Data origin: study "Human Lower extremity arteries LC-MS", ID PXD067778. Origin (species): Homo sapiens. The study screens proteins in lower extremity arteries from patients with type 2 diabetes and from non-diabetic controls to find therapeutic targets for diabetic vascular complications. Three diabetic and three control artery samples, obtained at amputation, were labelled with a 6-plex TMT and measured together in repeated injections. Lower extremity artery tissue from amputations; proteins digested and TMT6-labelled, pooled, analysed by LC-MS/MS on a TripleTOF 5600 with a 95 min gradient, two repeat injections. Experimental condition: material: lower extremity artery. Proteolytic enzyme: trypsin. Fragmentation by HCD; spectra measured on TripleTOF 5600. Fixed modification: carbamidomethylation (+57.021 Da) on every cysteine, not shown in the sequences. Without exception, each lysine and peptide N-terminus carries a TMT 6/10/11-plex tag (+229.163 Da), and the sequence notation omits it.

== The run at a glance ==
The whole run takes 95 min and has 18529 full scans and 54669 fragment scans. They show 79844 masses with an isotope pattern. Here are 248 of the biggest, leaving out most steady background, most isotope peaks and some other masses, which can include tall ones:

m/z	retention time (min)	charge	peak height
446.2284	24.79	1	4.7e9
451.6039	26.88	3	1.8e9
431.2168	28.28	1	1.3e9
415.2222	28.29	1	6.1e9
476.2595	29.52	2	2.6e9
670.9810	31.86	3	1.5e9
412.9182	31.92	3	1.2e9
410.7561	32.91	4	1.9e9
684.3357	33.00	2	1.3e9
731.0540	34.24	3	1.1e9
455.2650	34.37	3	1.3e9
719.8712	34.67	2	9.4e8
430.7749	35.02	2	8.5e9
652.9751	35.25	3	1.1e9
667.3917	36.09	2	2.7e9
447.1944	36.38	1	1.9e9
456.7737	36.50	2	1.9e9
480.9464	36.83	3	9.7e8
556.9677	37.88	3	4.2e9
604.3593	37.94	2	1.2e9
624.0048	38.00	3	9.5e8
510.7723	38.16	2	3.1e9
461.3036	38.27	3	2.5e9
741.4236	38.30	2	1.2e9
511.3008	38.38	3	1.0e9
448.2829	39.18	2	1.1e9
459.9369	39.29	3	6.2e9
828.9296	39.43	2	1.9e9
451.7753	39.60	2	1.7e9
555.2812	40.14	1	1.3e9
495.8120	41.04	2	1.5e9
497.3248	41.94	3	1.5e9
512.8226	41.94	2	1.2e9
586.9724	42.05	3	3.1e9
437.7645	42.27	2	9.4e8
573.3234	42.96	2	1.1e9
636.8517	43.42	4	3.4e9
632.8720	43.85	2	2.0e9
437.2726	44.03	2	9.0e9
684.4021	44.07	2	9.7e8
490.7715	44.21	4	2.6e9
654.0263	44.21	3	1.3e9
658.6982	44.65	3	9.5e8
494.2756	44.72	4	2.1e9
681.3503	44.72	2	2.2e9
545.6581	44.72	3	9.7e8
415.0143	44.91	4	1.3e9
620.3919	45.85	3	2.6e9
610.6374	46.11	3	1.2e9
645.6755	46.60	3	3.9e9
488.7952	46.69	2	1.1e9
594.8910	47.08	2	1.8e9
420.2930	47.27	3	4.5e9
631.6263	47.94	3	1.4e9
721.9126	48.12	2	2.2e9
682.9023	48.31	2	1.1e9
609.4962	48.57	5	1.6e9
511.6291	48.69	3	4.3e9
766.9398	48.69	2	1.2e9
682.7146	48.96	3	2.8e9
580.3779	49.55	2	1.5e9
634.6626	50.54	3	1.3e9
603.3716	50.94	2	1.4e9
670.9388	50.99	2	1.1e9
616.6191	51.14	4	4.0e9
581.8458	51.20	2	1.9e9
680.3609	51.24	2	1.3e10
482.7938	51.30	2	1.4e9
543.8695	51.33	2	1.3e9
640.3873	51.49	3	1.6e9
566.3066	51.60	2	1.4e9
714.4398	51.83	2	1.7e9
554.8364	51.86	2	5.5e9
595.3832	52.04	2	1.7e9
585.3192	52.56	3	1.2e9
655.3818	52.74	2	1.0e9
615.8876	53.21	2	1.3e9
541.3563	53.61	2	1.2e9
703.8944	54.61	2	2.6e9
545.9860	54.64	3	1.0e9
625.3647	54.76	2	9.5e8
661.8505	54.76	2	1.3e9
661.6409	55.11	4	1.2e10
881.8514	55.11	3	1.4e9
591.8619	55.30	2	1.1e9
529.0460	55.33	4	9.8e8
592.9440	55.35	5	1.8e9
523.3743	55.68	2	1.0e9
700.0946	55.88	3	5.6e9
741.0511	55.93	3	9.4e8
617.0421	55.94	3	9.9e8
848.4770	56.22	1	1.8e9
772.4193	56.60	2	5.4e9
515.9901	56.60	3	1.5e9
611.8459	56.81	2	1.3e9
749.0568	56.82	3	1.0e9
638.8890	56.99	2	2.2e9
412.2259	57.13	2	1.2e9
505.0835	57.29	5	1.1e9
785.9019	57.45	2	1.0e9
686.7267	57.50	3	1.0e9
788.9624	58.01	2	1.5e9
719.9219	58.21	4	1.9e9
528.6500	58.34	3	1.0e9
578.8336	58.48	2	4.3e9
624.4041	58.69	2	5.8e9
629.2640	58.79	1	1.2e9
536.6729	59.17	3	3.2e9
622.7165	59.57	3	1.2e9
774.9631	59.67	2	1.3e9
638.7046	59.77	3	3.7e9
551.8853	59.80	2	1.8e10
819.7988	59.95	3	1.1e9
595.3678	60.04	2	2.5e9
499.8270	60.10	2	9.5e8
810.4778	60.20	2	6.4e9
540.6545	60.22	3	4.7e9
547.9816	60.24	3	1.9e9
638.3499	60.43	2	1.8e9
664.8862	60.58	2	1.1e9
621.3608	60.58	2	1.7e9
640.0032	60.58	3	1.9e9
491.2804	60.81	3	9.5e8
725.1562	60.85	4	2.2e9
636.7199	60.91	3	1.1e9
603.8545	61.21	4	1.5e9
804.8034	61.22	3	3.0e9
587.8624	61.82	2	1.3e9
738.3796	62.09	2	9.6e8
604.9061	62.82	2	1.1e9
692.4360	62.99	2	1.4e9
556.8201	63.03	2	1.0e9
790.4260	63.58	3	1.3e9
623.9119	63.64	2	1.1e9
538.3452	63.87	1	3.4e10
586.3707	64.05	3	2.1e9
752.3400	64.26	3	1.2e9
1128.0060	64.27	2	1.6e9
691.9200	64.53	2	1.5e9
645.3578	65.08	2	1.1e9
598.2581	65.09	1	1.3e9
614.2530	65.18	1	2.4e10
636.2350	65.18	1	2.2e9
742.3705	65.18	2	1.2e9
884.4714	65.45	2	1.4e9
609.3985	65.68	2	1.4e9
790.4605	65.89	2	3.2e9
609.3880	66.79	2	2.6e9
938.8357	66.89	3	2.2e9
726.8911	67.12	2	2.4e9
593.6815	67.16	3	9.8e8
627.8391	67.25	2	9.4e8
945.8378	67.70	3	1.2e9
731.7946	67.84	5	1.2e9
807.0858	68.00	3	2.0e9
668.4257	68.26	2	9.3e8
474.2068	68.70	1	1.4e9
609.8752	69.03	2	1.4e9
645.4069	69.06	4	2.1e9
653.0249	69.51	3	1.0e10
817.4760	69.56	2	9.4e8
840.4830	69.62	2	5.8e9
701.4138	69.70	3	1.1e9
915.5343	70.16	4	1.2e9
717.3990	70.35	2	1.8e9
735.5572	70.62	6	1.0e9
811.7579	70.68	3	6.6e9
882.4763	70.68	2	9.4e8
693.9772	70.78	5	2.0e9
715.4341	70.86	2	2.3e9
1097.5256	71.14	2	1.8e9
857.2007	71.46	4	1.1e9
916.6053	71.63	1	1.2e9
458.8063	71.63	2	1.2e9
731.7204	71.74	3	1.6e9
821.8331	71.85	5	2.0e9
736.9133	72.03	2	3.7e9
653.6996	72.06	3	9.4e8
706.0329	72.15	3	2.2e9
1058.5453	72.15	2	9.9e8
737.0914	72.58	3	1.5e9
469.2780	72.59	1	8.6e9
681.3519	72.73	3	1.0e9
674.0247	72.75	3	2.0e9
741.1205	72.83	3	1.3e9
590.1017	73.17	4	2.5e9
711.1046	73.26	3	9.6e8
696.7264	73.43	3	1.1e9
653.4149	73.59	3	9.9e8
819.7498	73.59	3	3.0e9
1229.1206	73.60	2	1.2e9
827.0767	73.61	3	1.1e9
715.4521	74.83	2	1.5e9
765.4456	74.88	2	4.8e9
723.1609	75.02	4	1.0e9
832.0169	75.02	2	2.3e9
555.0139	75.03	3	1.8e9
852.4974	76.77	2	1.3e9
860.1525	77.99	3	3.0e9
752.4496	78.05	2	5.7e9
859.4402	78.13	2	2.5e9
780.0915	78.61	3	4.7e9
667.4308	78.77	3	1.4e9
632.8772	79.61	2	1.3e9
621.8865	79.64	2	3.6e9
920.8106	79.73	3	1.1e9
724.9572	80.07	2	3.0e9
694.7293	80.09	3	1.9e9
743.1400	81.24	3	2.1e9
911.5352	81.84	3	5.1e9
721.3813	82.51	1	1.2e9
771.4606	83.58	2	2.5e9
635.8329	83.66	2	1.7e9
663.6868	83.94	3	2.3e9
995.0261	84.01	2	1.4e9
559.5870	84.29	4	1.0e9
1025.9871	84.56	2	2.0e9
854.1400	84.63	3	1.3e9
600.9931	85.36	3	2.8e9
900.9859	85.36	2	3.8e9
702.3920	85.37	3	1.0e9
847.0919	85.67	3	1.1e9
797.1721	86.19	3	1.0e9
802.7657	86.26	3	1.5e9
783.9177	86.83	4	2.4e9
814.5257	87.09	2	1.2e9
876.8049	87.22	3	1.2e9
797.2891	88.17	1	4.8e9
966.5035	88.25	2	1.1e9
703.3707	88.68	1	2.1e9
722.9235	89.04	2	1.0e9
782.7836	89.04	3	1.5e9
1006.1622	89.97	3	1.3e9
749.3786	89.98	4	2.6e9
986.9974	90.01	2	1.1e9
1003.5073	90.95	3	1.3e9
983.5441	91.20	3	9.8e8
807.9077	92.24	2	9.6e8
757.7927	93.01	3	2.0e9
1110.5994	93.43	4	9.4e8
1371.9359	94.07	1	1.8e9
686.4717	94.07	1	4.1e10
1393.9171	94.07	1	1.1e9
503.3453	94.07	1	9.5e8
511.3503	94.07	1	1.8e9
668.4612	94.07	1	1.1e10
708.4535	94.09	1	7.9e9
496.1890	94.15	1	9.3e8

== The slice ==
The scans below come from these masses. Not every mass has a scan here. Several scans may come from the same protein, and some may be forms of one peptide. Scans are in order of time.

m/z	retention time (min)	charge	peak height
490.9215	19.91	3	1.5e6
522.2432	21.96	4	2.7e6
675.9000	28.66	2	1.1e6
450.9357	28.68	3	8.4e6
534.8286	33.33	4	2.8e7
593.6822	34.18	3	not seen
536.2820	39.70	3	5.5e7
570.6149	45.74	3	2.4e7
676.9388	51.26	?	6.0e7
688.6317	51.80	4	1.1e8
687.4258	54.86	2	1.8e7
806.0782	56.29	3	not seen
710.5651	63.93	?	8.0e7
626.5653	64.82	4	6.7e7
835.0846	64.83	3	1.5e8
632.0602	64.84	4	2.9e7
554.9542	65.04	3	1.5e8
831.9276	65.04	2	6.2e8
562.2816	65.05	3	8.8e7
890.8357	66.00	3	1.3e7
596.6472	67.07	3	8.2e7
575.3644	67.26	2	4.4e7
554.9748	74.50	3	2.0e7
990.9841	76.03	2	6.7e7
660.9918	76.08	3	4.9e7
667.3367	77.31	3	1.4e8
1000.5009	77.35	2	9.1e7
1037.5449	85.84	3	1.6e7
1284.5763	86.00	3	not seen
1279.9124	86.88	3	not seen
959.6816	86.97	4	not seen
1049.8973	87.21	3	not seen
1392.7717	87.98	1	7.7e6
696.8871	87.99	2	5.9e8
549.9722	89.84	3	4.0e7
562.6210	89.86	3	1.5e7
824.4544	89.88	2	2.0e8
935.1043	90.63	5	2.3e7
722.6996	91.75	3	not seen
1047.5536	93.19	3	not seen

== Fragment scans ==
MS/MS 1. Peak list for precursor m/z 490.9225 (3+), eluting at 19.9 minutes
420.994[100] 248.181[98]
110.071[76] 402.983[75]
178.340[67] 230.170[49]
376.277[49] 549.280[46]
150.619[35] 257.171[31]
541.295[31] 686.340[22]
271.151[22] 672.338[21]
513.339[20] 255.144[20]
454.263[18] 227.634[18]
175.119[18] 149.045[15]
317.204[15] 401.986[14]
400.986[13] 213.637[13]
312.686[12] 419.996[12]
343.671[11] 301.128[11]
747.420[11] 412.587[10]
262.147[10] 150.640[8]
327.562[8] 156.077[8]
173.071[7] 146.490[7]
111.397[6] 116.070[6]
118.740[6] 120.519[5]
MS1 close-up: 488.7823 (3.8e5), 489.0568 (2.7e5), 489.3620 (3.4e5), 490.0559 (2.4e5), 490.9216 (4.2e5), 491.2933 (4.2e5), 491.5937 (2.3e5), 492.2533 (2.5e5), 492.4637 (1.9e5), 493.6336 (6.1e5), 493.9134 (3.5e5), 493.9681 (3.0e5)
Assignments: 110.07 imm H; 175.12 y1; 227.63 b2^2+; 230.17 tag ion; 255.14 y2-NH3; 262.15 b3-H2O^2+; 271.15 b3^2+; 317.20 b1; 343.67 y5^2+; 454.26 b2; 541.30 b3; 549.28 y4; 672.34 b4; 686.34 y5
Potential peptides:
1. SHSMIHYNPR (high)
Protein: Olfactomedin-like protein 1 (OLFML1, Q6UWY5)

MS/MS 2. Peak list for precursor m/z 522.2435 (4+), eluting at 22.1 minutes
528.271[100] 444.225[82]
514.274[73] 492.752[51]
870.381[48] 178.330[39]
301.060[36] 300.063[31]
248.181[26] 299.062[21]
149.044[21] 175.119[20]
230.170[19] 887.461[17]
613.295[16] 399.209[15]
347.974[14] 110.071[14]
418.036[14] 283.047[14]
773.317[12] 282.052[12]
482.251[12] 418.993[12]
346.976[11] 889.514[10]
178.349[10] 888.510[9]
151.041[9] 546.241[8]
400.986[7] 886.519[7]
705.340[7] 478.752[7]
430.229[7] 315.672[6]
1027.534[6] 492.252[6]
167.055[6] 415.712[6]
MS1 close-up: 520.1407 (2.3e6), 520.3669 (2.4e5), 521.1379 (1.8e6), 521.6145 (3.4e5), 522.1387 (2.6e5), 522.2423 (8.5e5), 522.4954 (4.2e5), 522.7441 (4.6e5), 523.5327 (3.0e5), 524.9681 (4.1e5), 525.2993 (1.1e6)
Assignments: 110.07 imm H; 175.12 y1; 230.17 tag ion; 315.67 b3^2+; 399.21 y3; 415.71 b5^2+; 444.23 b6^2+; 492.75 b7^2+; 528.27 b8^2+; 546.24 y4; 705.34 b11^2+; 773.32 y6-CH4SO
Potential peptides:
1. ERDEAGPAPPCMM(ox)HSR (medium)
2. ERDEAGPAPPCM(ox)MHSR (very low)
Protein: Tubulointerstitial nephritis antigen-like (TINAGL1, Q9GZM7)

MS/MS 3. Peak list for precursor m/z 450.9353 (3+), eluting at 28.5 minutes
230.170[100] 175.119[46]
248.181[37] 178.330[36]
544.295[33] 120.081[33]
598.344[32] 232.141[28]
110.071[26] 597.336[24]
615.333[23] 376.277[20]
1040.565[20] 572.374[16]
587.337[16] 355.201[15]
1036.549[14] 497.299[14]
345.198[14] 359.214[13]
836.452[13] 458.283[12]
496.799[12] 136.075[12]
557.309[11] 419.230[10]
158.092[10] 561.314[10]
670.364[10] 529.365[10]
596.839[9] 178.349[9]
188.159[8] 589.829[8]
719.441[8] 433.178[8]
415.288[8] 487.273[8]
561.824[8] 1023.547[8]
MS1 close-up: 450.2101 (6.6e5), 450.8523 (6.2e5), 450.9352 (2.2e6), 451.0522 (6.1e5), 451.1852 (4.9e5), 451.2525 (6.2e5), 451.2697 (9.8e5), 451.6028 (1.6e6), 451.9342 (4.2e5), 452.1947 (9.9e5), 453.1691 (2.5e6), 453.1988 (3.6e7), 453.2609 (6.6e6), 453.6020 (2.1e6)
Assignments: 120.08 imm F; 158.09 y1-NH3; 175.12 y1; 230.17 tag ion; 359.21 b1; 487.27 b3; 496.80 y8^2+; 497.30 y8^2+ isotope; 544.30 b4; 572.37 y3-NH3; 587.34 a5; 615.33 b5; 719.44 y4-NH3
Potential peptides:
1. EAGGAFGKR (high)
Protein: ATPase inhibitor, mitochondrial (ATP5IF1, Q9UII2)

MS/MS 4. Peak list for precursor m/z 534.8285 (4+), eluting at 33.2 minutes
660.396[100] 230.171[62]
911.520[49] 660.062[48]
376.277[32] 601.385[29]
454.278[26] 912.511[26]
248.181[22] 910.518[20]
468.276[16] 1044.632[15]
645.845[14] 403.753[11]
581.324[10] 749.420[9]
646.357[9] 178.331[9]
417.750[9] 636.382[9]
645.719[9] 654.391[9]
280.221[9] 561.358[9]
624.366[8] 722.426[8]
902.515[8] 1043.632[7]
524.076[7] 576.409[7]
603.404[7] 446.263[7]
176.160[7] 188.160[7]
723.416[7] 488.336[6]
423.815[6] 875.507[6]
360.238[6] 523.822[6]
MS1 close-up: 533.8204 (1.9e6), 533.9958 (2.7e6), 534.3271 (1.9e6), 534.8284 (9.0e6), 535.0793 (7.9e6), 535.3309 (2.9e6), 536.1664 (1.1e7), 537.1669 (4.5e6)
Assignments: 230.17 tag ion; 376.28 y1; 417.75 b3^2+; 423.82 y3^2+; 468.28 b4^2+; 488.34 y4^2+; 581.32 b6^2+; 601.39 y6^2+; 645.85 b7^2+
Potential peptides:
1. KCSTPEEIKK (high)
Protein: Destrin (DSTN, P60981)

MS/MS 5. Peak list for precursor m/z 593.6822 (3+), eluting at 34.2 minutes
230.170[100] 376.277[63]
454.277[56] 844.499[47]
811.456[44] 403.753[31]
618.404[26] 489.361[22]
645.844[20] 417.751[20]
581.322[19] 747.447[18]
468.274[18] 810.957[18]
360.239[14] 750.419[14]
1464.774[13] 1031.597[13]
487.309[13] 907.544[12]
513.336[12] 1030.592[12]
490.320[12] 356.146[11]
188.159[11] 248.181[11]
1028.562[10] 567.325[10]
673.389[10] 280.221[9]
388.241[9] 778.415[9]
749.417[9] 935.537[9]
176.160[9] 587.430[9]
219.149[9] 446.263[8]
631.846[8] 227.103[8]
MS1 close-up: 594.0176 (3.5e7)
Against scan 4, the neutral mass is about 357.26 Da lighter. Recurring here: scan 4's b3^2+, b4^2+, b6^2+, b7^2+ and y1.
Assignments: 230.17 tag ion; 356.15 int PEE; 376.28 y1; 417.75 b3^2+; 468.27 b4^2+; 489.36 y2; 581.32 b6^2+; 587.43 b1; 618.40 y3; 645.84 b7^2+; 844.50 y5; 907.54 a4; 935.54 b4
Potential peptides:
1. KCSTPEEIK (high)
Protein: Destrin (DSTN, P60981)

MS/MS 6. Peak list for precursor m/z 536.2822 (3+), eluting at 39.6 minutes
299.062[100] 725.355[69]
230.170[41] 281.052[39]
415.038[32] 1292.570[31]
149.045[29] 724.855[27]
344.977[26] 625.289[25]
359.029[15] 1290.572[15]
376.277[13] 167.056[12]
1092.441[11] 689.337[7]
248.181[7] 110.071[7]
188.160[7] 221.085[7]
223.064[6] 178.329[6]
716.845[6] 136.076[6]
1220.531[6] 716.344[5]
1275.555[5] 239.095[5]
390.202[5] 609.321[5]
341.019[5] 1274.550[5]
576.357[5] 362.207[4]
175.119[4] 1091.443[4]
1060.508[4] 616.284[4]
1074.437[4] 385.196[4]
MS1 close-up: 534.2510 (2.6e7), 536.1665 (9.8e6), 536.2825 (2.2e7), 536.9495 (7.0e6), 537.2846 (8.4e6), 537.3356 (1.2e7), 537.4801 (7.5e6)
Assignments: none
Potential peptides: not identified

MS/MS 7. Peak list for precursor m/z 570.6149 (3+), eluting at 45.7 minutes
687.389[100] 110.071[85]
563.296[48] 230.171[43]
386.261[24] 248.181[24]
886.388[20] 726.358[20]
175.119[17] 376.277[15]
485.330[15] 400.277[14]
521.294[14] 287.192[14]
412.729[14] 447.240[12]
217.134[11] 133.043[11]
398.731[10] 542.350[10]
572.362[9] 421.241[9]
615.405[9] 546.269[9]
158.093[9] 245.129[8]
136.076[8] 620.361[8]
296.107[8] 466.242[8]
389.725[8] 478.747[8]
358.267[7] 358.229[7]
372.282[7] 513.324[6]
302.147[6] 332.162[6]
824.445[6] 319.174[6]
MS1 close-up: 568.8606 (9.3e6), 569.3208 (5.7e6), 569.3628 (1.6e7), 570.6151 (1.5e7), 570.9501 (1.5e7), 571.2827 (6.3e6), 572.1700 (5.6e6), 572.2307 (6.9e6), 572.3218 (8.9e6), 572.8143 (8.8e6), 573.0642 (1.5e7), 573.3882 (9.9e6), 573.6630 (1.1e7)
Assignments: 110.07 imm H; 133.04 imm C(cam); 136.08 imm Y; 158.09 y1-NH3; 175.12 y1; 217.13 int PF-CO; 230.17 tag ion; 245.13 int PF; 287.19 b1; 302.15 y3-NH3; 319.17 y3; 332.16 int PFS; 358.27 a2; 386.26 b2; 412.73 b6^2+; 466.24 y4; 485.33 b3; 546.27 y5-NH3; 563.30 y5; 572.36 b4; 687.39 b5; 726.36 y6; 824.45 b6; 886.39 y7
Potential peptides:
1. GVVSDHCYPFSGR (high)
Protein: Tubulointerstitial nephritis antigen-like (TINAGL1, Q9GZM7)

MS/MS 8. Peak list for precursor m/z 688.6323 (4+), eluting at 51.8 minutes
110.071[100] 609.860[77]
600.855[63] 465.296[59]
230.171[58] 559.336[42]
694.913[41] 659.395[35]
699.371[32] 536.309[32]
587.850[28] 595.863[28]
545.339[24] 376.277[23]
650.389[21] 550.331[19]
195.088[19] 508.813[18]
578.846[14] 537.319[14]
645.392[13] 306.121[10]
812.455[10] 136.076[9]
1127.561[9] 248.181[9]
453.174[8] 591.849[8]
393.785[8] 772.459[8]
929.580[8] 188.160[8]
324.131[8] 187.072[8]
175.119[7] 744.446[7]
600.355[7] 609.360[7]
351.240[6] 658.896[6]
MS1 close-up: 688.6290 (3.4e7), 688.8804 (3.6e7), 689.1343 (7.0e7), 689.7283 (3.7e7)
Assignments: 110.07 imm H; 136.08 imm Y; 187.07 int GE; 195.09 int HG; 230.17 tag ion; 306.12 int HGE-H2O; 324.13 int HGE; 351.24 b2^2+; 376.28 y1; 453.17 int HGEE; 465.30 b4^2+; 508.81 b5^2+; 536.31 y2; 550.33 b6-H2O^2+; 559.34 b6^2+; 600.86 b7-H2O^2+; 609.86 b7^2+; 650.39 b8-H2O^2+; 659.40 b8^2+; 694.91 b9^2+; 699.37 y3; 744.45 b10^2+; 812.46 y4; 929.58 b4; 1127.56 y7
Potential peptides:
1. KNLDSTTVAVHGEEIYCK (high)
Protein: Cysteine and glycine-rich protein 1 (CSRP1, P21291)

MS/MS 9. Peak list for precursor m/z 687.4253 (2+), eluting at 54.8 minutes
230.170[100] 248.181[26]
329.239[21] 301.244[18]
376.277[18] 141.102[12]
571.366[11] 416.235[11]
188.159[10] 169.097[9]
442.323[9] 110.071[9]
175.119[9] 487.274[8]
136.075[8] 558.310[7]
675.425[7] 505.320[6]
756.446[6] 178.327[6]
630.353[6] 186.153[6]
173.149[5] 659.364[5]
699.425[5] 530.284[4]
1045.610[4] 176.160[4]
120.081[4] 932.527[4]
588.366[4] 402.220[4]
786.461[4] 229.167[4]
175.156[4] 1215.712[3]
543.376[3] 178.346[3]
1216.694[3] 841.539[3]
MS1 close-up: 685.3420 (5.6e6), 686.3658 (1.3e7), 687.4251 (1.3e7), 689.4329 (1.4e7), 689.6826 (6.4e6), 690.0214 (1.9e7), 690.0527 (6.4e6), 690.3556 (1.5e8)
Assignments: 230.17 tag ion; 301.24 a1; 329.24 b1; 376.28 y1; 442.32 b2; 505.32 y2; 543.38 a3; 571.37 b3; 675.43 y4; 699.43 b4; 756.45 b5; 786.46 y5-NH3; 932.53 y6; 1045.61 y7
Potential peptides:
1. VLEQGLEK (high)
Protein: Olfactomedin-like protein 1 (OLFML1, Q6UWY5)

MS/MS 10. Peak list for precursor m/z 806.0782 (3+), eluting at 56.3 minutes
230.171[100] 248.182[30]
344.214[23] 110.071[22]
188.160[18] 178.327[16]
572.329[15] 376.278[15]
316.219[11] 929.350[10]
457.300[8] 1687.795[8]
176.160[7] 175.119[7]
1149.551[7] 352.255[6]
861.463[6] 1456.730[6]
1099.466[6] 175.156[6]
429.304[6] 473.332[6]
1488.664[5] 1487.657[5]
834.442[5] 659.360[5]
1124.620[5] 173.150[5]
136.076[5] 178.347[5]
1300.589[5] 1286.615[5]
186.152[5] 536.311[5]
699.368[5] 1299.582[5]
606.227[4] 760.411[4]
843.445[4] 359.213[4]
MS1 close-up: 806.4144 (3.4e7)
Compared with scan 8, this peptide measures about 335.29 Da lighter. Shared peaks include that scan's y1, y2 and y3.
Assignments: 110.07 imm H; 136.08 imm Y; 230.17 tag ion; 316.22 a1; 344.21 b1; 376.28 y1; 429.30 a2; 457.30 b2; 536.31 y2; 572.33 b3; 659.36 b4; 699.37 y3; 760.41 b5; 843.45 b6-H2O; 861.46 b6; 1149.55 y7; 1286.62 y8; 1456.73 y10
Potential peptides:
1. NLDSTTVAVHGEEIYCK plus a sodium ion in place of a proton (+21.982 Da), site not determined (fairly high)
Protein: Cysteine and glycine-rich protein 1 (CSRP1, P21291)

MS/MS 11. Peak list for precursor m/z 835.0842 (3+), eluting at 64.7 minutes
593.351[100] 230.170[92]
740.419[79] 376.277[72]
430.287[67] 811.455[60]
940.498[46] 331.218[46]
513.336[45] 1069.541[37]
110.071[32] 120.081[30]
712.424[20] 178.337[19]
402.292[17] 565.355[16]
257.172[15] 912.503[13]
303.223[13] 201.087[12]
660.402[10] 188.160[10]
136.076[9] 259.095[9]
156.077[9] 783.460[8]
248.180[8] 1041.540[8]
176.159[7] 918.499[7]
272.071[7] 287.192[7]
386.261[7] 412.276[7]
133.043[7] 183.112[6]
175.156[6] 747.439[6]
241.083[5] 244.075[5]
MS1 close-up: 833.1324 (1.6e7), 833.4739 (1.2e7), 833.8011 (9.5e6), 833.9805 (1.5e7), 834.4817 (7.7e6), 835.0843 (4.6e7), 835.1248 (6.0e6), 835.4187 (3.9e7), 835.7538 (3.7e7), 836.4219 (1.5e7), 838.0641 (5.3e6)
Assignments: 110.07 imm H; 120.08 imm F; 133.04 imm C(cam); 136.08 imm Y; 201.09 int AE; 230.17 tag ion; 241.08 int EE-H2O; 257.17 y2^2+; 259.10 int EE; 303.22 a1; 331.22 b1; 376.28 y1; 402.29 a2; 412.28 b2-H2O; 430.29 b2; 513.34 y2; 565.36 a3; 593.35 b3; 660.40 y3; 712.42 a4; 740.42 b4; 747.44 y4; 783.46 a5; 811.46 b5; 912.50 a6; 918.50 y6; 940.50 b6; 1041.54 a7; 1069.54 b7
Potential peptides:
1. TVYFAEEVQCEGNSFHK (high)
Protein: Cysteine and glycine-rich protein 1 (CSRP1, P21291)

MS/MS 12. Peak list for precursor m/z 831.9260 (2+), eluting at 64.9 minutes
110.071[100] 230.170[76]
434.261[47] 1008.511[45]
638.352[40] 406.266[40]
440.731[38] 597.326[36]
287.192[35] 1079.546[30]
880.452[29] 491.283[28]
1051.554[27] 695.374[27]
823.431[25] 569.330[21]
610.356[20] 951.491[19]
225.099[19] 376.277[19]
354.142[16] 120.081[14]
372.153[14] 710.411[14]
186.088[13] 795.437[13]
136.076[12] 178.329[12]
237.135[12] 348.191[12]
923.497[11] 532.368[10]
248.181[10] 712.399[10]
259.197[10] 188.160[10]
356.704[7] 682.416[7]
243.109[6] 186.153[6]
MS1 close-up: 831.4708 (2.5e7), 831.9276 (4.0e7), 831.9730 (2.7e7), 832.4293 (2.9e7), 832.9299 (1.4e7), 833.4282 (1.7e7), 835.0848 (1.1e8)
Assignments: 110.07 imm H; 120.08 imm F; 186.09 int GQ; 225.10 int HS; 230.17 tag ion; 237.14 int VH; 243.11 int GQG; 259.20 a1; 287.19 b1; 354.14 y3-H2O; 372.15 y3; 406.27 a2; 434.26 b2; 491.28 b3; 610.36 a4; 638.35 b4; 695.37 b5; 795.44 a6; 823.43 b6; 880.45 b7; 923.50 a8; 951.49 b8; 1008.51 b9; 1051.55 a10; 1079.55 b10
Potential peptides:
1. GFGFGQGAGALVHSE (high)
Protein: Cysteine and glycine-rich protein 1 (CSRP1, P21291)

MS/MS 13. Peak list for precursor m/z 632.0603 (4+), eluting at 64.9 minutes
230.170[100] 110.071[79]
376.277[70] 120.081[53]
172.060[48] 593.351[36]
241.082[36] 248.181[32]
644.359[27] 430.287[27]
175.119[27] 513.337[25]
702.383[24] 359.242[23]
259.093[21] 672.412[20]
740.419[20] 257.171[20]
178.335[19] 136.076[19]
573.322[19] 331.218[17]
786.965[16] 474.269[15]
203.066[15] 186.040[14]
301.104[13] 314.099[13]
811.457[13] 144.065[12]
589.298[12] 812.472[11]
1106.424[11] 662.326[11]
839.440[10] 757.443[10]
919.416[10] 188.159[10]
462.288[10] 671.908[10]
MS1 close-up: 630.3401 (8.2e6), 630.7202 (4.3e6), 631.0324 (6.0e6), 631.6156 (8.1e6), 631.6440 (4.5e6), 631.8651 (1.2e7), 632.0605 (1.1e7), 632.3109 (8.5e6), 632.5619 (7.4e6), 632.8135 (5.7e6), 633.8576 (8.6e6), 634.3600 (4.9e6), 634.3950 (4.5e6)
Assignments: 110.07 imm H; 120.08 imm F; 136.08 imm Y; 230.17 tag ion; 257.17 y2^2+; 331.22 b1; 376.28 y1; 430.29 b2; 513.34 y2; 593.35 b3; 740.42 b4; 811.46 b5
Potential peptides:
1. TVYFAEEVQCEGNSFHK with a sodium ion in place of a proton (+21.982 Da) (unlocalised) (low)
Protein: Cysteine and glycine-rich protein 1 (CSRP1, P21291), if the peptide is right

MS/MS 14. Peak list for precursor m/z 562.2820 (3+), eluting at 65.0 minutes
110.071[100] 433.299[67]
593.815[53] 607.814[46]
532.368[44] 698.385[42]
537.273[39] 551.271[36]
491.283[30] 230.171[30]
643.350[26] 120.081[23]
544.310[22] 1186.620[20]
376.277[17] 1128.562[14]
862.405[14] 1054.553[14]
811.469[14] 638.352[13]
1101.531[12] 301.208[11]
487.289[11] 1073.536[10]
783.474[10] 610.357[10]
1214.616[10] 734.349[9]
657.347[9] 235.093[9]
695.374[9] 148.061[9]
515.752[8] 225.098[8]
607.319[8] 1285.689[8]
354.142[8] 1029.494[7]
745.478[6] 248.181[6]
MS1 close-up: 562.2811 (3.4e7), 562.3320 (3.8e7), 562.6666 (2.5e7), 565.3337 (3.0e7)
Assignments: none
Potential peptides: not identified

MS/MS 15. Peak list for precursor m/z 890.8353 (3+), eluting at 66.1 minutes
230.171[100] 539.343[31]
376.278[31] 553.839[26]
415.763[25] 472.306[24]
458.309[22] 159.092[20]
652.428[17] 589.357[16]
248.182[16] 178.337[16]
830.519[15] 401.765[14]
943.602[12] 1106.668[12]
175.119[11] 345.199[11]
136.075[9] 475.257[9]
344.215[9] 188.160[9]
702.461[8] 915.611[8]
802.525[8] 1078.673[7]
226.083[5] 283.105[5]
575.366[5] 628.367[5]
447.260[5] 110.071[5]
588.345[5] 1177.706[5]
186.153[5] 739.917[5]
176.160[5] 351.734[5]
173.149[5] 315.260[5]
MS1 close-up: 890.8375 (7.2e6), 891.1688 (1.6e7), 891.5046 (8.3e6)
Assignments: 136.08 imm Y; 159.09 imm W; 230.17 tag ion; 345.20 b1; 351.73 b2^2+; 376.28 y1; 415.76 b3^2+; 472.31 b4^2+; 539.34 y2; 553.84 b5^2+; 588.35 y8-H2O^2+; 589.36 b6^2+; 652.43 y3; 702.46 b2; 802.53 a3; 830.52 b3; 915.61 a4; 943.60 b4; 1078.67 a5; 1106.67 b5; 1177.71 b6
Potential peptides:
1. DKQLYAWNEGNQIIYK (high)
Protein: Olfactomedin-like protein 1 (OLFML1, Q6UWY5)

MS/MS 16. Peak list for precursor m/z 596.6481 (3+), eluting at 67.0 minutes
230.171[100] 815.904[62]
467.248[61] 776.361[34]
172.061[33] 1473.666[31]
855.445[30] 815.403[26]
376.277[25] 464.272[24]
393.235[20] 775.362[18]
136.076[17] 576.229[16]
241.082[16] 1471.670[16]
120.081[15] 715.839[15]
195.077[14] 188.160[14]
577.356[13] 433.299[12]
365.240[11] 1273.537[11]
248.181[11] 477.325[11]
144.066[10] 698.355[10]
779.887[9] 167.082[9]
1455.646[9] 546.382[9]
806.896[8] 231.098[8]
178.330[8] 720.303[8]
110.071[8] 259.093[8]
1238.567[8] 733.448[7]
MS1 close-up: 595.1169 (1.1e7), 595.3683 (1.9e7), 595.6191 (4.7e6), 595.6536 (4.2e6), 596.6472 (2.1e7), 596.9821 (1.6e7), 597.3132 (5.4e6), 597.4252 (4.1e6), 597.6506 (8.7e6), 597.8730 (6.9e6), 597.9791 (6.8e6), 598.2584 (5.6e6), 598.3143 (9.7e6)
Assignments: 120.08 imm F; 136.08 imm Y; 230.17 tag ion; 365.24 a1; 376.28 y1; 393.24 b1; 464.27 b2; 467.25 y6^2+; 477.33 y2; 577.36 b3; 698.36 y10^2+; 855.45 b5
Potential peptides:
1. YALYDASFETK, carrying a sodium ion in place of a proton (+21.982 Da) at an undetermined site (fairly high)
Protein: Destrin (DSTN, P60981)

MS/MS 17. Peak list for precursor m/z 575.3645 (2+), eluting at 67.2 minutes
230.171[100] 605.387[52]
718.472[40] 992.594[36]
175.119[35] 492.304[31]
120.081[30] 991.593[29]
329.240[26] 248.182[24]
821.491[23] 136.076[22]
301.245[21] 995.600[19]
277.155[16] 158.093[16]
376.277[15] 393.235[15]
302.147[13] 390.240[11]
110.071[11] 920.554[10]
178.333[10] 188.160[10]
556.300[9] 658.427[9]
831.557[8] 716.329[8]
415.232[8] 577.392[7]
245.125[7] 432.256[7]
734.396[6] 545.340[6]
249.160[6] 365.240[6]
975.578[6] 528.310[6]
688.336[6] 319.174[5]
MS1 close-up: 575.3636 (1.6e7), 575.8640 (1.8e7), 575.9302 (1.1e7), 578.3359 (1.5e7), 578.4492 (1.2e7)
Assignments: 136.08 imm Y; 158.09 y1-NH3; 175.12 y1; 230.17 tag ion; 245.13 y2-NH3; 249.16 int YL-CO; 277.16 int YL; 301.25 a1; 302.15 y3-NH3; 319.17 y3; 329.24 b1; 390.24 int YLL; 415.23 y4-NH3; 432.26 y4; 492.30 b2; 545.34 y5; 577.39 a3; 605.39 b3; 658.43 y6; 718.47 b4; 821.49 y7; 831.56 b5
Potential peptides:
1. VYLLIGSR (high)
Protein: Olfactomedin-like protein 1 (OLFML1, Q6UWY5)

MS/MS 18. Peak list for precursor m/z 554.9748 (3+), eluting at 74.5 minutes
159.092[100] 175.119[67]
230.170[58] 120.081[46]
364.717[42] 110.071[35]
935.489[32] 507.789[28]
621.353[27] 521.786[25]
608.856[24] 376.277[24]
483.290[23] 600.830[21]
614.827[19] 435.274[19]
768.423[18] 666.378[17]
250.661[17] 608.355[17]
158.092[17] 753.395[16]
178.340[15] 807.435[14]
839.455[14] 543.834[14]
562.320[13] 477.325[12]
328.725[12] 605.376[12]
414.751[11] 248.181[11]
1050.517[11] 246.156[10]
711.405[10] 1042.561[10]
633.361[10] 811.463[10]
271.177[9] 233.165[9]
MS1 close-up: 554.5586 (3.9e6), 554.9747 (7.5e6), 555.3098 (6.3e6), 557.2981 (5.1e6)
Assignments: 120.08 imm F; 158.09 y1-NH3; 159.09 imm W; 175.12 y1; 230.17 tag ion; 250.66 b3^2+; 271.18 y2-NH3; 364.72 b5^2+; 435.27 y3; 483.29 b3-NH3; 521.79 b8^2+; 614.83 b9^2+; 621.35 y4; 711.41 b5-NH3; 768.42 b6-NH3; 807.44 y5; 839.46 b7-NH3; 935.49 y7; 1042.56 b8; 1050.52 y8
Potential peptides:
1. GGRLDGAWWFLR (high)
Protein: Tubulointerstitial nephritis antigen-like (TINAGL1, Q9GZM7)

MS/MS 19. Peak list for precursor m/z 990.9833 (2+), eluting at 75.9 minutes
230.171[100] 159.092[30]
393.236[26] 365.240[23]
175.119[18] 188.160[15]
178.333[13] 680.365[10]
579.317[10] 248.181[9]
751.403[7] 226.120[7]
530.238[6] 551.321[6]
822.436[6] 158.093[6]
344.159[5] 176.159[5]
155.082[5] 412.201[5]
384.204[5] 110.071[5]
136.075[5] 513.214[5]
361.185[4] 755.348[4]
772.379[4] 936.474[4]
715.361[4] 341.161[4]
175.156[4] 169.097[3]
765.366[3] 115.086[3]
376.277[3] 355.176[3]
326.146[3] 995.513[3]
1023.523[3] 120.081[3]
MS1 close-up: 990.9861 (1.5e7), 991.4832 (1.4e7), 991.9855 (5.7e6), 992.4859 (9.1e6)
Assignments: 136.08 imm Y; 155.08 int GP; 158.09 y1-NH3; 159.09 imm W; 169.10 int PA; 175.12 y1; 226.12 int GPA; 230.17 tag ion; 341.16 int WGP; 344.16 y3-NH3; 355.18 int PAW; 361.19 y3; 365.24 a1; 393.24 b1; 412.20 int WGPA; 530.24 y4-NH3; 551.32 a2; 579.32 b2; 680.37 b3; 715.36 y6; 751.40 b4; 755.35 y7-NH3; 772.38 y7; 822.44 b5; 1023.52 b7
Potential peptides:
1. YWTAANSWGPAWGER (high)
Protein: Tubulointerstitial nephritis antigen-like (TINAGL1, Q9GZM7)

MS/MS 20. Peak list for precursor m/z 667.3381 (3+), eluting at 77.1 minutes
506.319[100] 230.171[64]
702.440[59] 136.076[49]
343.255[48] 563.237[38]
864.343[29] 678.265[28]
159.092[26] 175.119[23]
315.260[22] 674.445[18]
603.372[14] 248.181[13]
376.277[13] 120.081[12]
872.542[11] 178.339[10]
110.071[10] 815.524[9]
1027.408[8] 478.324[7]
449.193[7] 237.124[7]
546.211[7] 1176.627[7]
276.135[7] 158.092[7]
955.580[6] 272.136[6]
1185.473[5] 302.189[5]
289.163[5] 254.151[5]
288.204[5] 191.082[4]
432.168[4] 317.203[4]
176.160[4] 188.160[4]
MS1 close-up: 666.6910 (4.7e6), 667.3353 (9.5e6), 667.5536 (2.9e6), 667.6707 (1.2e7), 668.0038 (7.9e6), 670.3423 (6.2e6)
Assignments: 136.08 imm Y; 158.09 y1-NH3; 159.09 imm W; 175.12 y1; 230.17 tag ion; 272.14 y2-NH3; 289.16 y2; 315.26 a1; 343.26 b1; 432.17 y3-NH3; 449.19 y3; 478.32 a2; 506.32 b2; 546.21 y4-NH3; 563.24 y4; 603.37 b3; 674.45 a4; 678.27 y5; 702.44 b4; 815.52 b5; 864.34 y6; 872.54 b6; 955.58 b7-H2O; 1027.41 y7; 1185.47 y9
Potential peptides:
1. IYPVLGTYWDNCNR (high)
Protein: Tubulointerstitial nephritis antigen-like (TINAGL1, Q9GZM7)

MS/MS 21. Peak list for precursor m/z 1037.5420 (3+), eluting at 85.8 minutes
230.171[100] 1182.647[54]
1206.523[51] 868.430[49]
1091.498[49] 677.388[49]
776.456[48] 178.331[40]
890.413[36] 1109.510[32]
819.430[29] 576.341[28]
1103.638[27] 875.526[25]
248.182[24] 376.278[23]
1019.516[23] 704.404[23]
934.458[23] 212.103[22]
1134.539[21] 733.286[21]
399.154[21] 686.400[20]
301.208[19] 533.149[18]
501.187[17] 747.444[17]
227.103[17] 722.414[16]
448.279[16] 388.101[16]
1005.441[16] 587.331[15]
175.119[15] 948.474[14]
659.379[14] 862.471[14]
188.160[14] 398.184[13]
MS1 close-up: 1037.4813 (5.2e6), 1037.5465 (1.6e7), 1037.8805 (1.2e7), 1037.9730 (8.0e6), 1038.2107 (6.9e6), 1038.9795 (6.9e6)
Assignments: 175.12 y1; 230.17 tag ion; 301.21 b1; 398.18 int PNW; 399.15 int DPEG; 448.28 b2; 576.34 b3; 587.33 y5; 659.38 b4-H2O; 677.39 b4; 686.40 y6; 776.46 b5; 875.53 b6; 1103.64 b8; 1182.65 y10
Potential peptides:
1. AFQTVVLDPEGDAQIDPNWVVLNQGR (fairly high)
Protein: Cartilage oligomeric matrix protein (COMP, P49747)

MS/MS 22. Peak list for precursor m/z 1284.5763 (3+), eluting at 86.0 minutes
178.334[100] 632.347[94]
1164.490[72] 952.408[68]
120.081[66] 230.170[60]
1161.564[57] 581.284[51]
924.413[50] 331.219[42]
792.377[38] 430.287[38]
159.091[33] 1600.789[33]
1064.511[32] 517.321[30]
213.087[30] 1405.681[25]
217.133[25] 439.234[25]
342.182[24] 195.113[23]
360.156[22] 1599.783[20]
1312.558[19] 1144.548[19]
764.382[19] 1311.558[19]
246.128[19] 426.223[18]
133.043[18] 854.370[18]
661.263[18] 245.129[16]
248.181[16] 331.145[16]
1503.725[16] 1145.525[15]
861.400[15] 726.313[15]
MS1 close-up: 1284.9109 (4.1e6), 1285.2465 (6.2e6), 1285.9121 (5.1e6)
Assignments: 120.08 imm F; 133.04 imm C(cam); 159.09 imm W; 230.17 tag ion; 331.15 int CLG; 331.22 b1; 342.18 int PPF; 360.16 int PDF; 426.22 y4; 430.29 b2; 439.23 int PPPF; 517.32 b3; 632.35 b4; 661.26 int PDFWD; 726.31 y7-CH4SO; 764.38 a5; 792.38 b5; 854.37 y8-CH4SO; 924.41 a6; 952.41 b6; 1064.51 y10-CH4SO; 1161.56 y11-CH4SO; 1164.49 b8; 1311.56 b9; 1312.56 b9 isotope; 1405.68 y13-CH4SO; 1599.78 y15-CH4SO; 1600.79 y15-CH4SO isotope
Potential peptides:
1. TVSDCCPDFWDFCLGVPPPFPPIQGCM(ox)HGGR (fairly high)
Protein: Tubulointerstitial nephritis antigen-like (TINAGL1, Q9GZM7)

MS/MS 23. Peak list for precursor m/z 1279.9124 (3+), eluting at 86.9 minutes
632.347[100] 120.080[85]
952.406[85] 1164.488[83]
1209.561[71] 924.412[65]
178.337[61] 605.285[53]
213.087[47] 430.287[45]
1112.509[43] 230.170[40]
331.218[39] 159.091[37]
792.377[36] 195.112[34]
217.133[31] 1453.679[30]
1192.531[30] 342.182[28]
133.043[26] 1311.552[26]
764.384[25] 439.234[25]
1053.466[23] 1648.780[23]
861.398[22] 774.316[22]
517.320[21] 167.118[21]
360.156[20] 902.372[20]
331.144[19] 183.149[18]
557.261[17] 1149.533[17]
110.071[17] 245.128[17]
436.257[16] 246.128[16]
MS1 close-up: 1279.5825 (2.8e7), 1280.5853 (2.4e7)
Assignments: 110.07 imm H; 120.08 imm F; 133.04 imm C(cam); 159.09 imm W; 167.12 int PP-CO; 195.11 int PP; 213.09 int PD; 217.13 int PF-CO; 230.17 tag ion; 245.13 int PF; 331.14 int CLG; 331.22 b1; 342.18 int PPF; 360.16 int PDF; 430.29 b2; 436.26 int PPIQ; 439.23 int PPPF; 517.32 b3; 557.26 y5; 605.29 y11^2+; 632.35 b4; 764.38 a5; 774.32 y7; 792.38 b5; 902.37 y8; 924.41 a6; 952.41 b6; 1112.51 y10; 1164.49 b8; 1192.53 y11-NH3; 1209.56 y11; 1311.55 b9; 1453.68 y13
Potential peptides:
1. TVSDCCPDFWDFCLGVPPPFPPIQGCMHGGR picked at isotope +2 (fairly high)
Protein: Tubulointerstitial nephritis antigen-like (TINAGL1, Q9GZM7)

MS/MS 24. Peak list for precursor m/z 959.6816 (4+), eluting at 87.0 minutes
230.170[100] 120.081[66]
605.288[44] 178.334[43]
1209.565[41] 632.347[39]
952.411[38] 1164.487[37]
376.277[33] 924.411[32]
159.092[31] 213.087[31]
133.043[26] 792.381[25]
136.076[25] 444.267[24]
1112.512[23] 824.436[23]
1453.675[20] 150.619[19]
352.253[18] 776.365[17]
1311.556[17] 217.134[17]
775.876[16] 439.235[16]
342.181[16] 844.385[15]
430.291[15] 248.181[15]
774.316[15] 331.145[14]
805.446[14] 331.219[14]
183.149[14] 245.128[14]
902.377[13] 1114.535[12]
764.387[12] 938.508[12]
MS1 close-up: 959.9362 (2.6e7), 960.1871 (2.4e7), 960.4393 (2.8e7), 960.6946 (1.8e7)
Relative to scan 22, this peptide measures about 16.01 Da lighter. Recurring here: that scan's b1, b2, b4, b5, b6, b8 and b9.
Assignments: 120.08 imm F; 133.04 imm C(cam); 159.09 imm W; 213.09 int PD; 217.13 int PF-CO; 230.17 tag ion; 245.13 int PF; 331.15 int CLG; 331.22 b1; 342.18 int PPF; 430.29 b2; 439.24 int PPPF; 605.29 y11^2+; 632.35 b4; 764.39 a5; 774.32 y7; 775.88 y14^2+; 792.38 b5; 902.38 y8; 924.41 a6; 952.41 b6; 1112.51 y10; 1164.49 b8; 1209.57 y11; 1311.56 b9; 1453.68 y13
Potential peptides:
1. TVSDCCPDFWDFCLGVPPPFPPIQGCMHGGR (fairly high)
Protein: Tubulointerstitial nephritis antigen-like (TINAGL1, Q9GZM7)

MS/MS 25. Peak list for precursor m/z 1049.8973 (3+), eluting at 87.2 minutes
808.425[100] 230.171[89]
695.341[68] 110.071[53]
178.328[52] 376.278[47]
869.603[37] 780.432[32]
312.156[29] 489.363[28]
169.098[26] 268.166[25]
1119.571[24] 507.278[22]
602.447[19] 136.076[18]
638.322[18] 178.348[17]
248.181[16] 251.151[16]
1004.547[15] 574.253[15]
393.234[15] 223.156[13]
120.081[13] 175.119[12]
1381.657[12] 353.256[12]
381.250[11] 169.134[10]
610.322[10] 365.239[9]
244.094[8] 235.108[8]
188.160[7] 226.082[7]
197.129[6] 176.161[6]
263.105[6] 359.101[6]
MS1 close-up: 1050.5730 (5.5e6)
Assignments: 110.07 imm H; 120.08 imm F; 136.08 imm Y; 169.10 int PA; 169.13 int PV-CO; 197.13 int PV; 223.16 int LH-CO; 230.17 tag ion; 235.11 int DF-CO; 244.09 int DQ; 251.15 int LH; 263.11 int DF; 268.17 int GLP; 312.16 int PVD; 365.24 a1; 376.28 y1; 381.25 int LPAV; 393.23 b1; 489.36 y2; 507.28 b2; 574.25 int PVDFD; 602.45 y3; 610.32 a3; 638.32 b3; 695.34 b4; 780.43 a5; 808.43 b5; 869.60 y6; 1004.55 b7; 1119.57 b8; 1381.66 b10
Potential peptides:
1. YNMGLPVDFDQYNELHLPAVILK (fairly high)
Protein: Rho GTPase-activating protein 1 (ARHGAP1, Q07960)

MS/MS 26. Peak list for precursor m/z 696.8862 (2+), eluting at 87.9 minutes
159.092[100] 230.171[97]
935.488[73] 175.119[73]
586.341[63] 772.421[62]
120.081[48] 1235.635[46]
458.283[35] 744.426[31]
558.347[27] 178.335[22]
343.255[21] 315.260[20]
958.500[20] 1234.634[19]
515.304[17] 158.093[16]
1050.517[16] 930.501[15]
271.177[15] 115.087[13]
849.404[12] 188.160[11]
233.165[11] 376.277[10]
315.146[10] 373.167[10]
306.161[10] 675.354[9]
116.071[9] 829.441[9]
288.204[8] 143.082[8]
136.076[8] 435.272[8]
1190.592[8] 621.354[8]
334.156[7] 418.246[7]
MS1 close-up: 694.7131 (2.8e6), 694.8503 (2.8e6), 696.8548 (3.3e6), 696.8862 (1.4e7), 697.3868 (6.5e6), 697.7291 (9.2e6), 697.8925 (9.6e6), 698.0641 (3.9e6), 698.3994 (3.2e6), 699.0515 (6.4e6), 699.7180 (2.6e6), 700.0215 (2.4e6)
Against scan 18, this peptide measures about 270.14 Da lighter. Shared peaks include scan 18's y1, y3, y4, y7 and y8. Moved by the same mass: scan 18's b8 to 772.42 (b5 here).
Assignments: 120.08 imm F; 158.09 y1-NH3; 159.09 imm W; 175.12 y1; 230.17 tag ion; 271.18 y2-NH3; 288.20 y2; 306.16 int WF-CO; 315.15 int GAW; 315.26 a1; 334.16 int WF; 343.26 b1; 373.17 int WW; 418.25 y3-NH3; 435.27 y3; 458.28 b2; 515.30 b3; 558.35 a4; 586.34 b4; 621.35 y4; 744.43 a5; 772.42 b5; 930.50 a6; 935.49 y7; 958.50 b6; 1050.52 y8
Potential peptides:
1. LDGAWWFLR (high)
Protein: Tubulointerstitial nephritis antigen-like (TINAGL1, Q9GZM7)

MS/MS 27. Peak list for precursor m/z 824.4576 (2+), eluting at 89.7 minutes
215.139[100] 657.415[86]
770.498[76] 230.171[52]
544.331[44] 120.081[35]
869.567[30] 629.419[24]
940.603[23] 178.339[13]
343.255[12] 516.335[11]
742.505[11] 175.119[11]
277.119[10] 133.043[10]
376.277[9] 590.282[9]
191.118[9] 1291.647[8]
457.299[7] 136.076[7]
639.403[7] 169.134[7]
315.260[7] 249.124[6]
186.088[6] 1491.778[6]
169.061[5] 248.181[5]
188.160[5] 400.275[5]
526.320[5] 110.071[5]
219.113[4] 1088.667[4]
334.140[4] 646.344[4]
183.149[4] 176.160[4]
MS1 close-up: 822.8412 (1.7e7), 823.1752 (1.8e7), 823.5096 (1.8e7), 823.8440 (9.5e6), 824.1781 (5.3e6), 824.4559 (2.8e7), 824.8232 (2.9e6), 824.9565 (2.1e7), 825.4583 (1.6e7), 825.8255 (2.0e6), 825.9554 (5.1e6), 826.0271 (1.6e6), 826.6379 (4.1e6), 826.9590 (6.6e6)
Assignments: 120.08 imm F; 133.04 imm C(cam); 191.12 int AF-CO; 215.14 y2; 219.11 int AF; 230.17 tag ion; 249.12 int FE-CO; 277.12 int FE; 315.26 a1; 334.14 int FEG; 343.26 b1; 400.28 b2; 457.30 b3; 516.34 a4; 526.32 b4-H2O; 544.33 b4; 629.42 a5; 639.40 b5-H2O; 657.42 b5; 742.51 a6; 770.50 b6; 869.57 b7; 940.60 b8
Potential peptides:
1. LGGSLIVAFEGCPV (high)
Protein: Destrin (DSTN, P60981)

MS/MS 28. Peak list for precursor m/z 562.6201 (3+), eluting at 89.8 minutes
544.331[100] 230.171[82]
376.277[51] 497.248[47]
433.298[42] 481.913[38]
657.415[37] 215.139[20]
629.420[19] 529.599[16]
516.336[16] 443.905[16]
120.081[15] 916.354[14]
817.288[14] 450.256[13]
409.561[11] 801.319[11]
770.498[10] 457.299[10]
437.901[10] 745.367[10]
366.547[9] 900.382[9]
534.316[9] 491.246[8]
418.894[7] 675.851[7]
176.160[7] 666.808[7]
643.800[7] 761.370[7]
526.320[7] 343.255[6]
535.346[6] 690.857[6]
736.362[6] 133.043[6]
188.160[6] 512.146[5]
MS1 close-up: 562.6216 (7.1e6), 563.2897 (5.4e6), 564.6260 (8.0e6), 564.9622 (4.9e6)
Against scan 27, this peptide measures about 37.94 Da heavier. The peaks in common include that scan's b1, b3, b4, b5, b6 and y2.
Assignments: 120.08 imm F; 133.04 imm C(cam); 215.14 y2; 230.17 tag ion; 343.26 b1; 457.30 b3; 516.34 a4; 526.32 b4-H2O; 544.33 b4; 629.42 a5; 657.42 b5; 770.50 b6; 817.29 y7; 916.35 y8
Potential peptides:
1. LGGSLIVAFEGCPV with a calcium ion in place of two protons (+37.947 Da); the site is not settled (fairly high)
Protein: Destrin (DSTN, P60981)

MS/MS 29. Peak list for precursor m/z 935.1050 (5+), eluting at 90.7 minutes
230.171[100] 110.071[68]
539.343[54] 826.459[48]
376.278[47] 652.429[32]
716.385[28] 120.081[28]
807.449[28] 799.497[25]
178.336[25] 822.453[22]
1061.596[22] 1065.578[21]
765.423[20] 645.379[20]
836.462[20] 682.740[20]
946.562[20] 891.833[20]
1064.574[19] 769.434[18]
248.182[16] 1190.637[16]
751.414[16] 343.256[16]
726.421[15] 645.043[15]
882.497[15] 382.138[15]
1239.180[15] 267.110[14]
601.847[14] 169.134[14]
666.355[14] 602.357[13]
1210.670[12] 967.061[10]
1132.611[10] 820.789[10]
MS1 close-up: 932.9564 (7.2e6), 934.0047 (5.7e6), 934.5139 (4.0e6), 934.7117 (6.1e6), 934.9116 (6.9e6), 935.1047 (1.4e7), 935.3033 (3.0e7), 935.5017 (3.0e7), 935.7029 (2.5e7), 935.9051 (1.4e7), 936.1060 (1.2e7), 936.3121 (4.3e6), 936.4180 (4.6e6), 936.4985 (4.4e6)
Assignments: 110.07 imm H; 120.08 imm F; 230.17 tag ion; 267.11 int HE; 343.26 b1; 376.28 y1; 382.14 int HED; 539.34 y2; 601.85 b7^2+; 645.04 b11^3+; 645.38 b11^3+ isotope; 652.43 y3; 682.74 b12^3+; 716.39 b5; 726.42 b13^3+; 769.43 b14^3+; 799.50 y4; 807.45 b15^3+; 826.46 b16^3+; 891.83 b18^3+; 946.56 y5; 967.06 b11^2+; 1061.60 y6; 1190.64 y7; 1210.67 b15^2+; 1239.18 b16^2+
Potential peptides:
1. LGSNDKEIMKELMENGPVQALMEVHEDFFLYK (high)
Protein: Tubulointerstitial nephritis antigen-like (TINAGL1, Q9GZM7)

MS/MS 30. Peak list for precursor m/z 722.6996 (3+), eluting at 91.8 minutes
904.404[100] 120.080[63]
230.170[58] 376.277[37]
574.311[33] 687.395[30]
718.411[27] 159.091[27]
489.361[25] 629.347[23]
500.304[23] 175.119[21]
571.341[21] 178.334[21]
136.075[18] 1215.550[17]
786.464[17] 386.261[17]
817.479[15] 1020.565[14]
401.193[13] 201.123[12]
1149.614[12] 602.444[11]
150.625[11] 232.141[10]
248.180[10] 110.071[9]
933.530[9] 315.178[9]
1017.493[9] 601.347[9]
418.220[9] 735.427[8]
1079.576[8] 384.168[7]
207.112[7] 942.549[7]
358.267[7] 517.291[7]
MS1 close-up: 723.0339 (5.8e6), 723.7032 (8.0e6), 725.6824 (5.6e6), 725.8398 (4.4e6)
Assignments: 120.08 imm F; 159.09 imm W; 175.12 y1; 230.17 tag ion; 232.14 y2; 358.27 a2; 386.26 b2; 401.19 y3-NH3; 418.22 y3; 500.30 b3; 517.29 y4; 574.31 y5; 629.35 b4; 687.40 y6; 786.46 y7; 904.40 b6; 933.53 y8; 1017.49 b7; 1020.57 y9; 1149.61 y10; 1215.55 b9-H2O
Potential peptides:
1. GVNECDIESFVLGVWGR (high)
Protein: Tubulointerstitial nephritis antigen-like (TINAGL1, Q9GZM7)

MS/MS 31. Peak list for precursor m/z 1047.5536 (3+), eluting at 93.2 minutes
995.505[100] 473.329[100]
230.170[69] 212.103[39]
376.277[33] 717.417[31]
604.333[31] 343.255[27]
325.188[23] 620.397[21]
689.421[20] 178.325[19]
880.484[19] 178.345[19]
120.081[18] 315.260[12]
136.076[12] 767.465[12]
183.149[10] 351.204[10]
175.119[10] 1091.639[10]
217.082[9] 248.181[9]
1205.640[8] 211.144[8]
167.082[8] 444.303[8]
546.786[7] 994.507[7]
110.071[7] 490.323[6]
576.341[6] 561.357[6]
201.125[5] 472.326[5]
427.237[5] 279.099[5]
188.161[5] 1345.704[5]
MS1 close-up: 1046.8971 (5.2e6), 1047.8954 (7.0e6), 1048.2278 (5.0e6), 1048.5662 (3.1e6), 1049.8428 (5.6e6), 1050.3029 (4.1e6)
Assignments: 120.08 imm F; 136.08 imm Y; 183.15 int PL-CO; 201.13 int IS; 211.14 int PL; 212.10 int PN; 217.08 int SE; 230.17 tag ion; 279.10 int YD; 315.26 a1; 325.19 int LPN; 343.26 b1; 376.28 y1; 444.30 b2; 473.33 y2; 576.34 a3; 604.33 b3; 620.40 y3; 689.42 a4; 717.42 b4; 767.47 y4; 880.48 b5; 995.51 b6; 1091.64 y7; 1205.64 b8; 1345.70 b10-H2O
Potential peptides:
1. ITCIYDPLGTISEEDLPNLFFPK (fairly high)
Protein: Olfactomedin-like protein 1 (OLFML1, Q6UWY5)

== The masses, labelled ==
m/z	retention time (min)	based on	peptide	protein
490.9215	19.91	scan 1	SHSMIHYNPR	OLFML1
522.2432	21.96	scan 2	ERDEAGPAPPCMM(ox)HSR (site uncertain)	TINAGL1
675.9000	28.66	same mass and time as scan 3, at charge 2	EAGGAFGKR	ATP5IF1
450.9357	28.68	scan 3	EAGGAFGKR	ATP5IF1
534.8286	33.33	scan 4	KCSTPEEIKK	DSTN
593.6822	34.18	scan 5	KCSTPEEIK	DSTN
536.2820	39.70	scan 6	no label	-
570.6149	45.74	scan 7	GVVSDHCYPFSGR	TINAGL1
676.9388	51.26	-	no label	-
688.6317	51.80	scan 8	KNLDSTTVAVHGEEIYCK	CSRP1
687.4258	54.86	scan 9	VLEQGLEK	OLFML1
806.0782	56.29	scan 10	NLDSTTVAVHGEEIYCK and a sodium ion in place of a proton (+21.982 Da), position not fixed by the fragments	CSRP1
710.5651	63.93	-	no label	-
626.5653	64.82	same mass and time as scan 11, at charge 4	TVYFAEEVQCEGNSFHK	CSRP1
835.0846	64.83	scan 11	TVYFAEEVQCEGNSFHK	CSRP1
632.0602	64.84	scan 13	TVYFAEEVQCEGNSFHK + a sodium ion in place of a proton (+21.982 Da) (site open) (only a guess)	CSRP1, if the peptide is right
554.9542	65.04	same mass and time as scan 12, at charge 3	GFGFGQGAGALVHSE	CSRP1
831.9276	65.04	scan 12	GFGFGQGAGALVHSE	CSRP1
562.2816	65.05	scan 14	no label	-
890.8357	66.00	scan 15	DKQLYAWNEGNQIIYK	OLFML1
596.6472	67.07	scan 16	YALYDASFETK, carrying a sodium ion in place of a proton (+21.982 Da) at an undetermined site	DSTN
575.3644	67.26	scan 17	VYLLIGSR	OLFML1
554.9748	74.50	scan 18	GGRLDGAWWFLR	TINAGL1
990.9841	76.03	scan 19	YWTAANSWGPAWGER	TINAGL1
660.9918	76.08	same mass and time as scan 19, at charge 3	YWTAANSWGPAWGER	TINAGL1
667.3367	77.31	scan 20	IYPVLGTYWDNCNR	TINAGL1
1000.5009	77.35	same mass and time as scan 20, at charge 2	IYPVLGTYWDNCNR	TINAGL1
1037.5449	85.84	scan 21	AFQTVVLDPEGDAQIDPNWVVLNQGR	COMP
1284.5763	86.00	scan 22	TVSDCCPDFWDFCLGVPPPFPPIQGCM(ox)HGGR	TINAGL1
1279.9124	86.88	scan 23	TVSDCCPDFWDFCLGVPPPFPPIQGCMHGGR picked at isotope +2	TINAGL1
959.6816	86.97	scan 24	TVSDCCPDFWDFCLGVPPPFPPIQGCMHGGR	TINAGL1
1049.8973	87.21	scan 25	YNMGLPVDFDQYNELHLPAVILK	ARHGAP1
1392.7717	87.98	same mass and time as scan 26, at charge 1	LDGAWWFLR	TINAGL1
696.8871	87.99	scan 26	LDGAWWFLR	TINAGL1
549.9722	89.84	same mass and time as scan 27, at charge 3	LGGSLIVAFEGCPV	DSTN
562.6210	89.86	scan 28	LGGSLIVAFEGCPV and a calcium ion in place of two protons (+37.947 Da), position not fixed by the fragments	DSTN
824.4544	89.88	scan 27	LGGSLIVAFEGCPV	DSTN
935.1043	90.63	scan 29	LGSNDKEIMKELMENGPVQALMEVHEDFFLYK	TINAGL1
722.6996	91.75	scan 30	GVNECDIESFVLGVWGR	TINAGL1
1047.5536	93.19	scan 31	ITCIYDPLGTISEEDLPNLFFPK	OLFML1

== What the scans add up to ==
- Scans 1, 9, 15, 17 and 31: 5 peptides of Olfactomedin-like protein 1 (OLFML1, Q6UWY5). These scans cover residues 41-48, 175-182, 341-363 and 367-392 of its 402 residues.
- Scans 2, 7, 18, 19, 20, 22, 23, 24, 26, 29 and 30: 9 peptides of Tubulointerstitial nephritis antigen-like (TINAGL1, Q9GZM7). These scans cover residues 80-124, 272-283, 286-314, 346-377, 420-434 and 442-458 of its 467 residues.
- Scans 4, 5, 16, 27 and 28: 4 peptides of Destrin (DSTN, P60981). These scans cover residues 22-31, 82-92 and 152-165 of its 165 residues.
- Scans 8, 10, 11 and 12: 4 peptides of Cysteine and glycine-rich protein 1 (CSRP1, P21291). These scans cover residues 16-32, 42-59 and 179-193 of its 193 residues. Scan 13 may belong here too.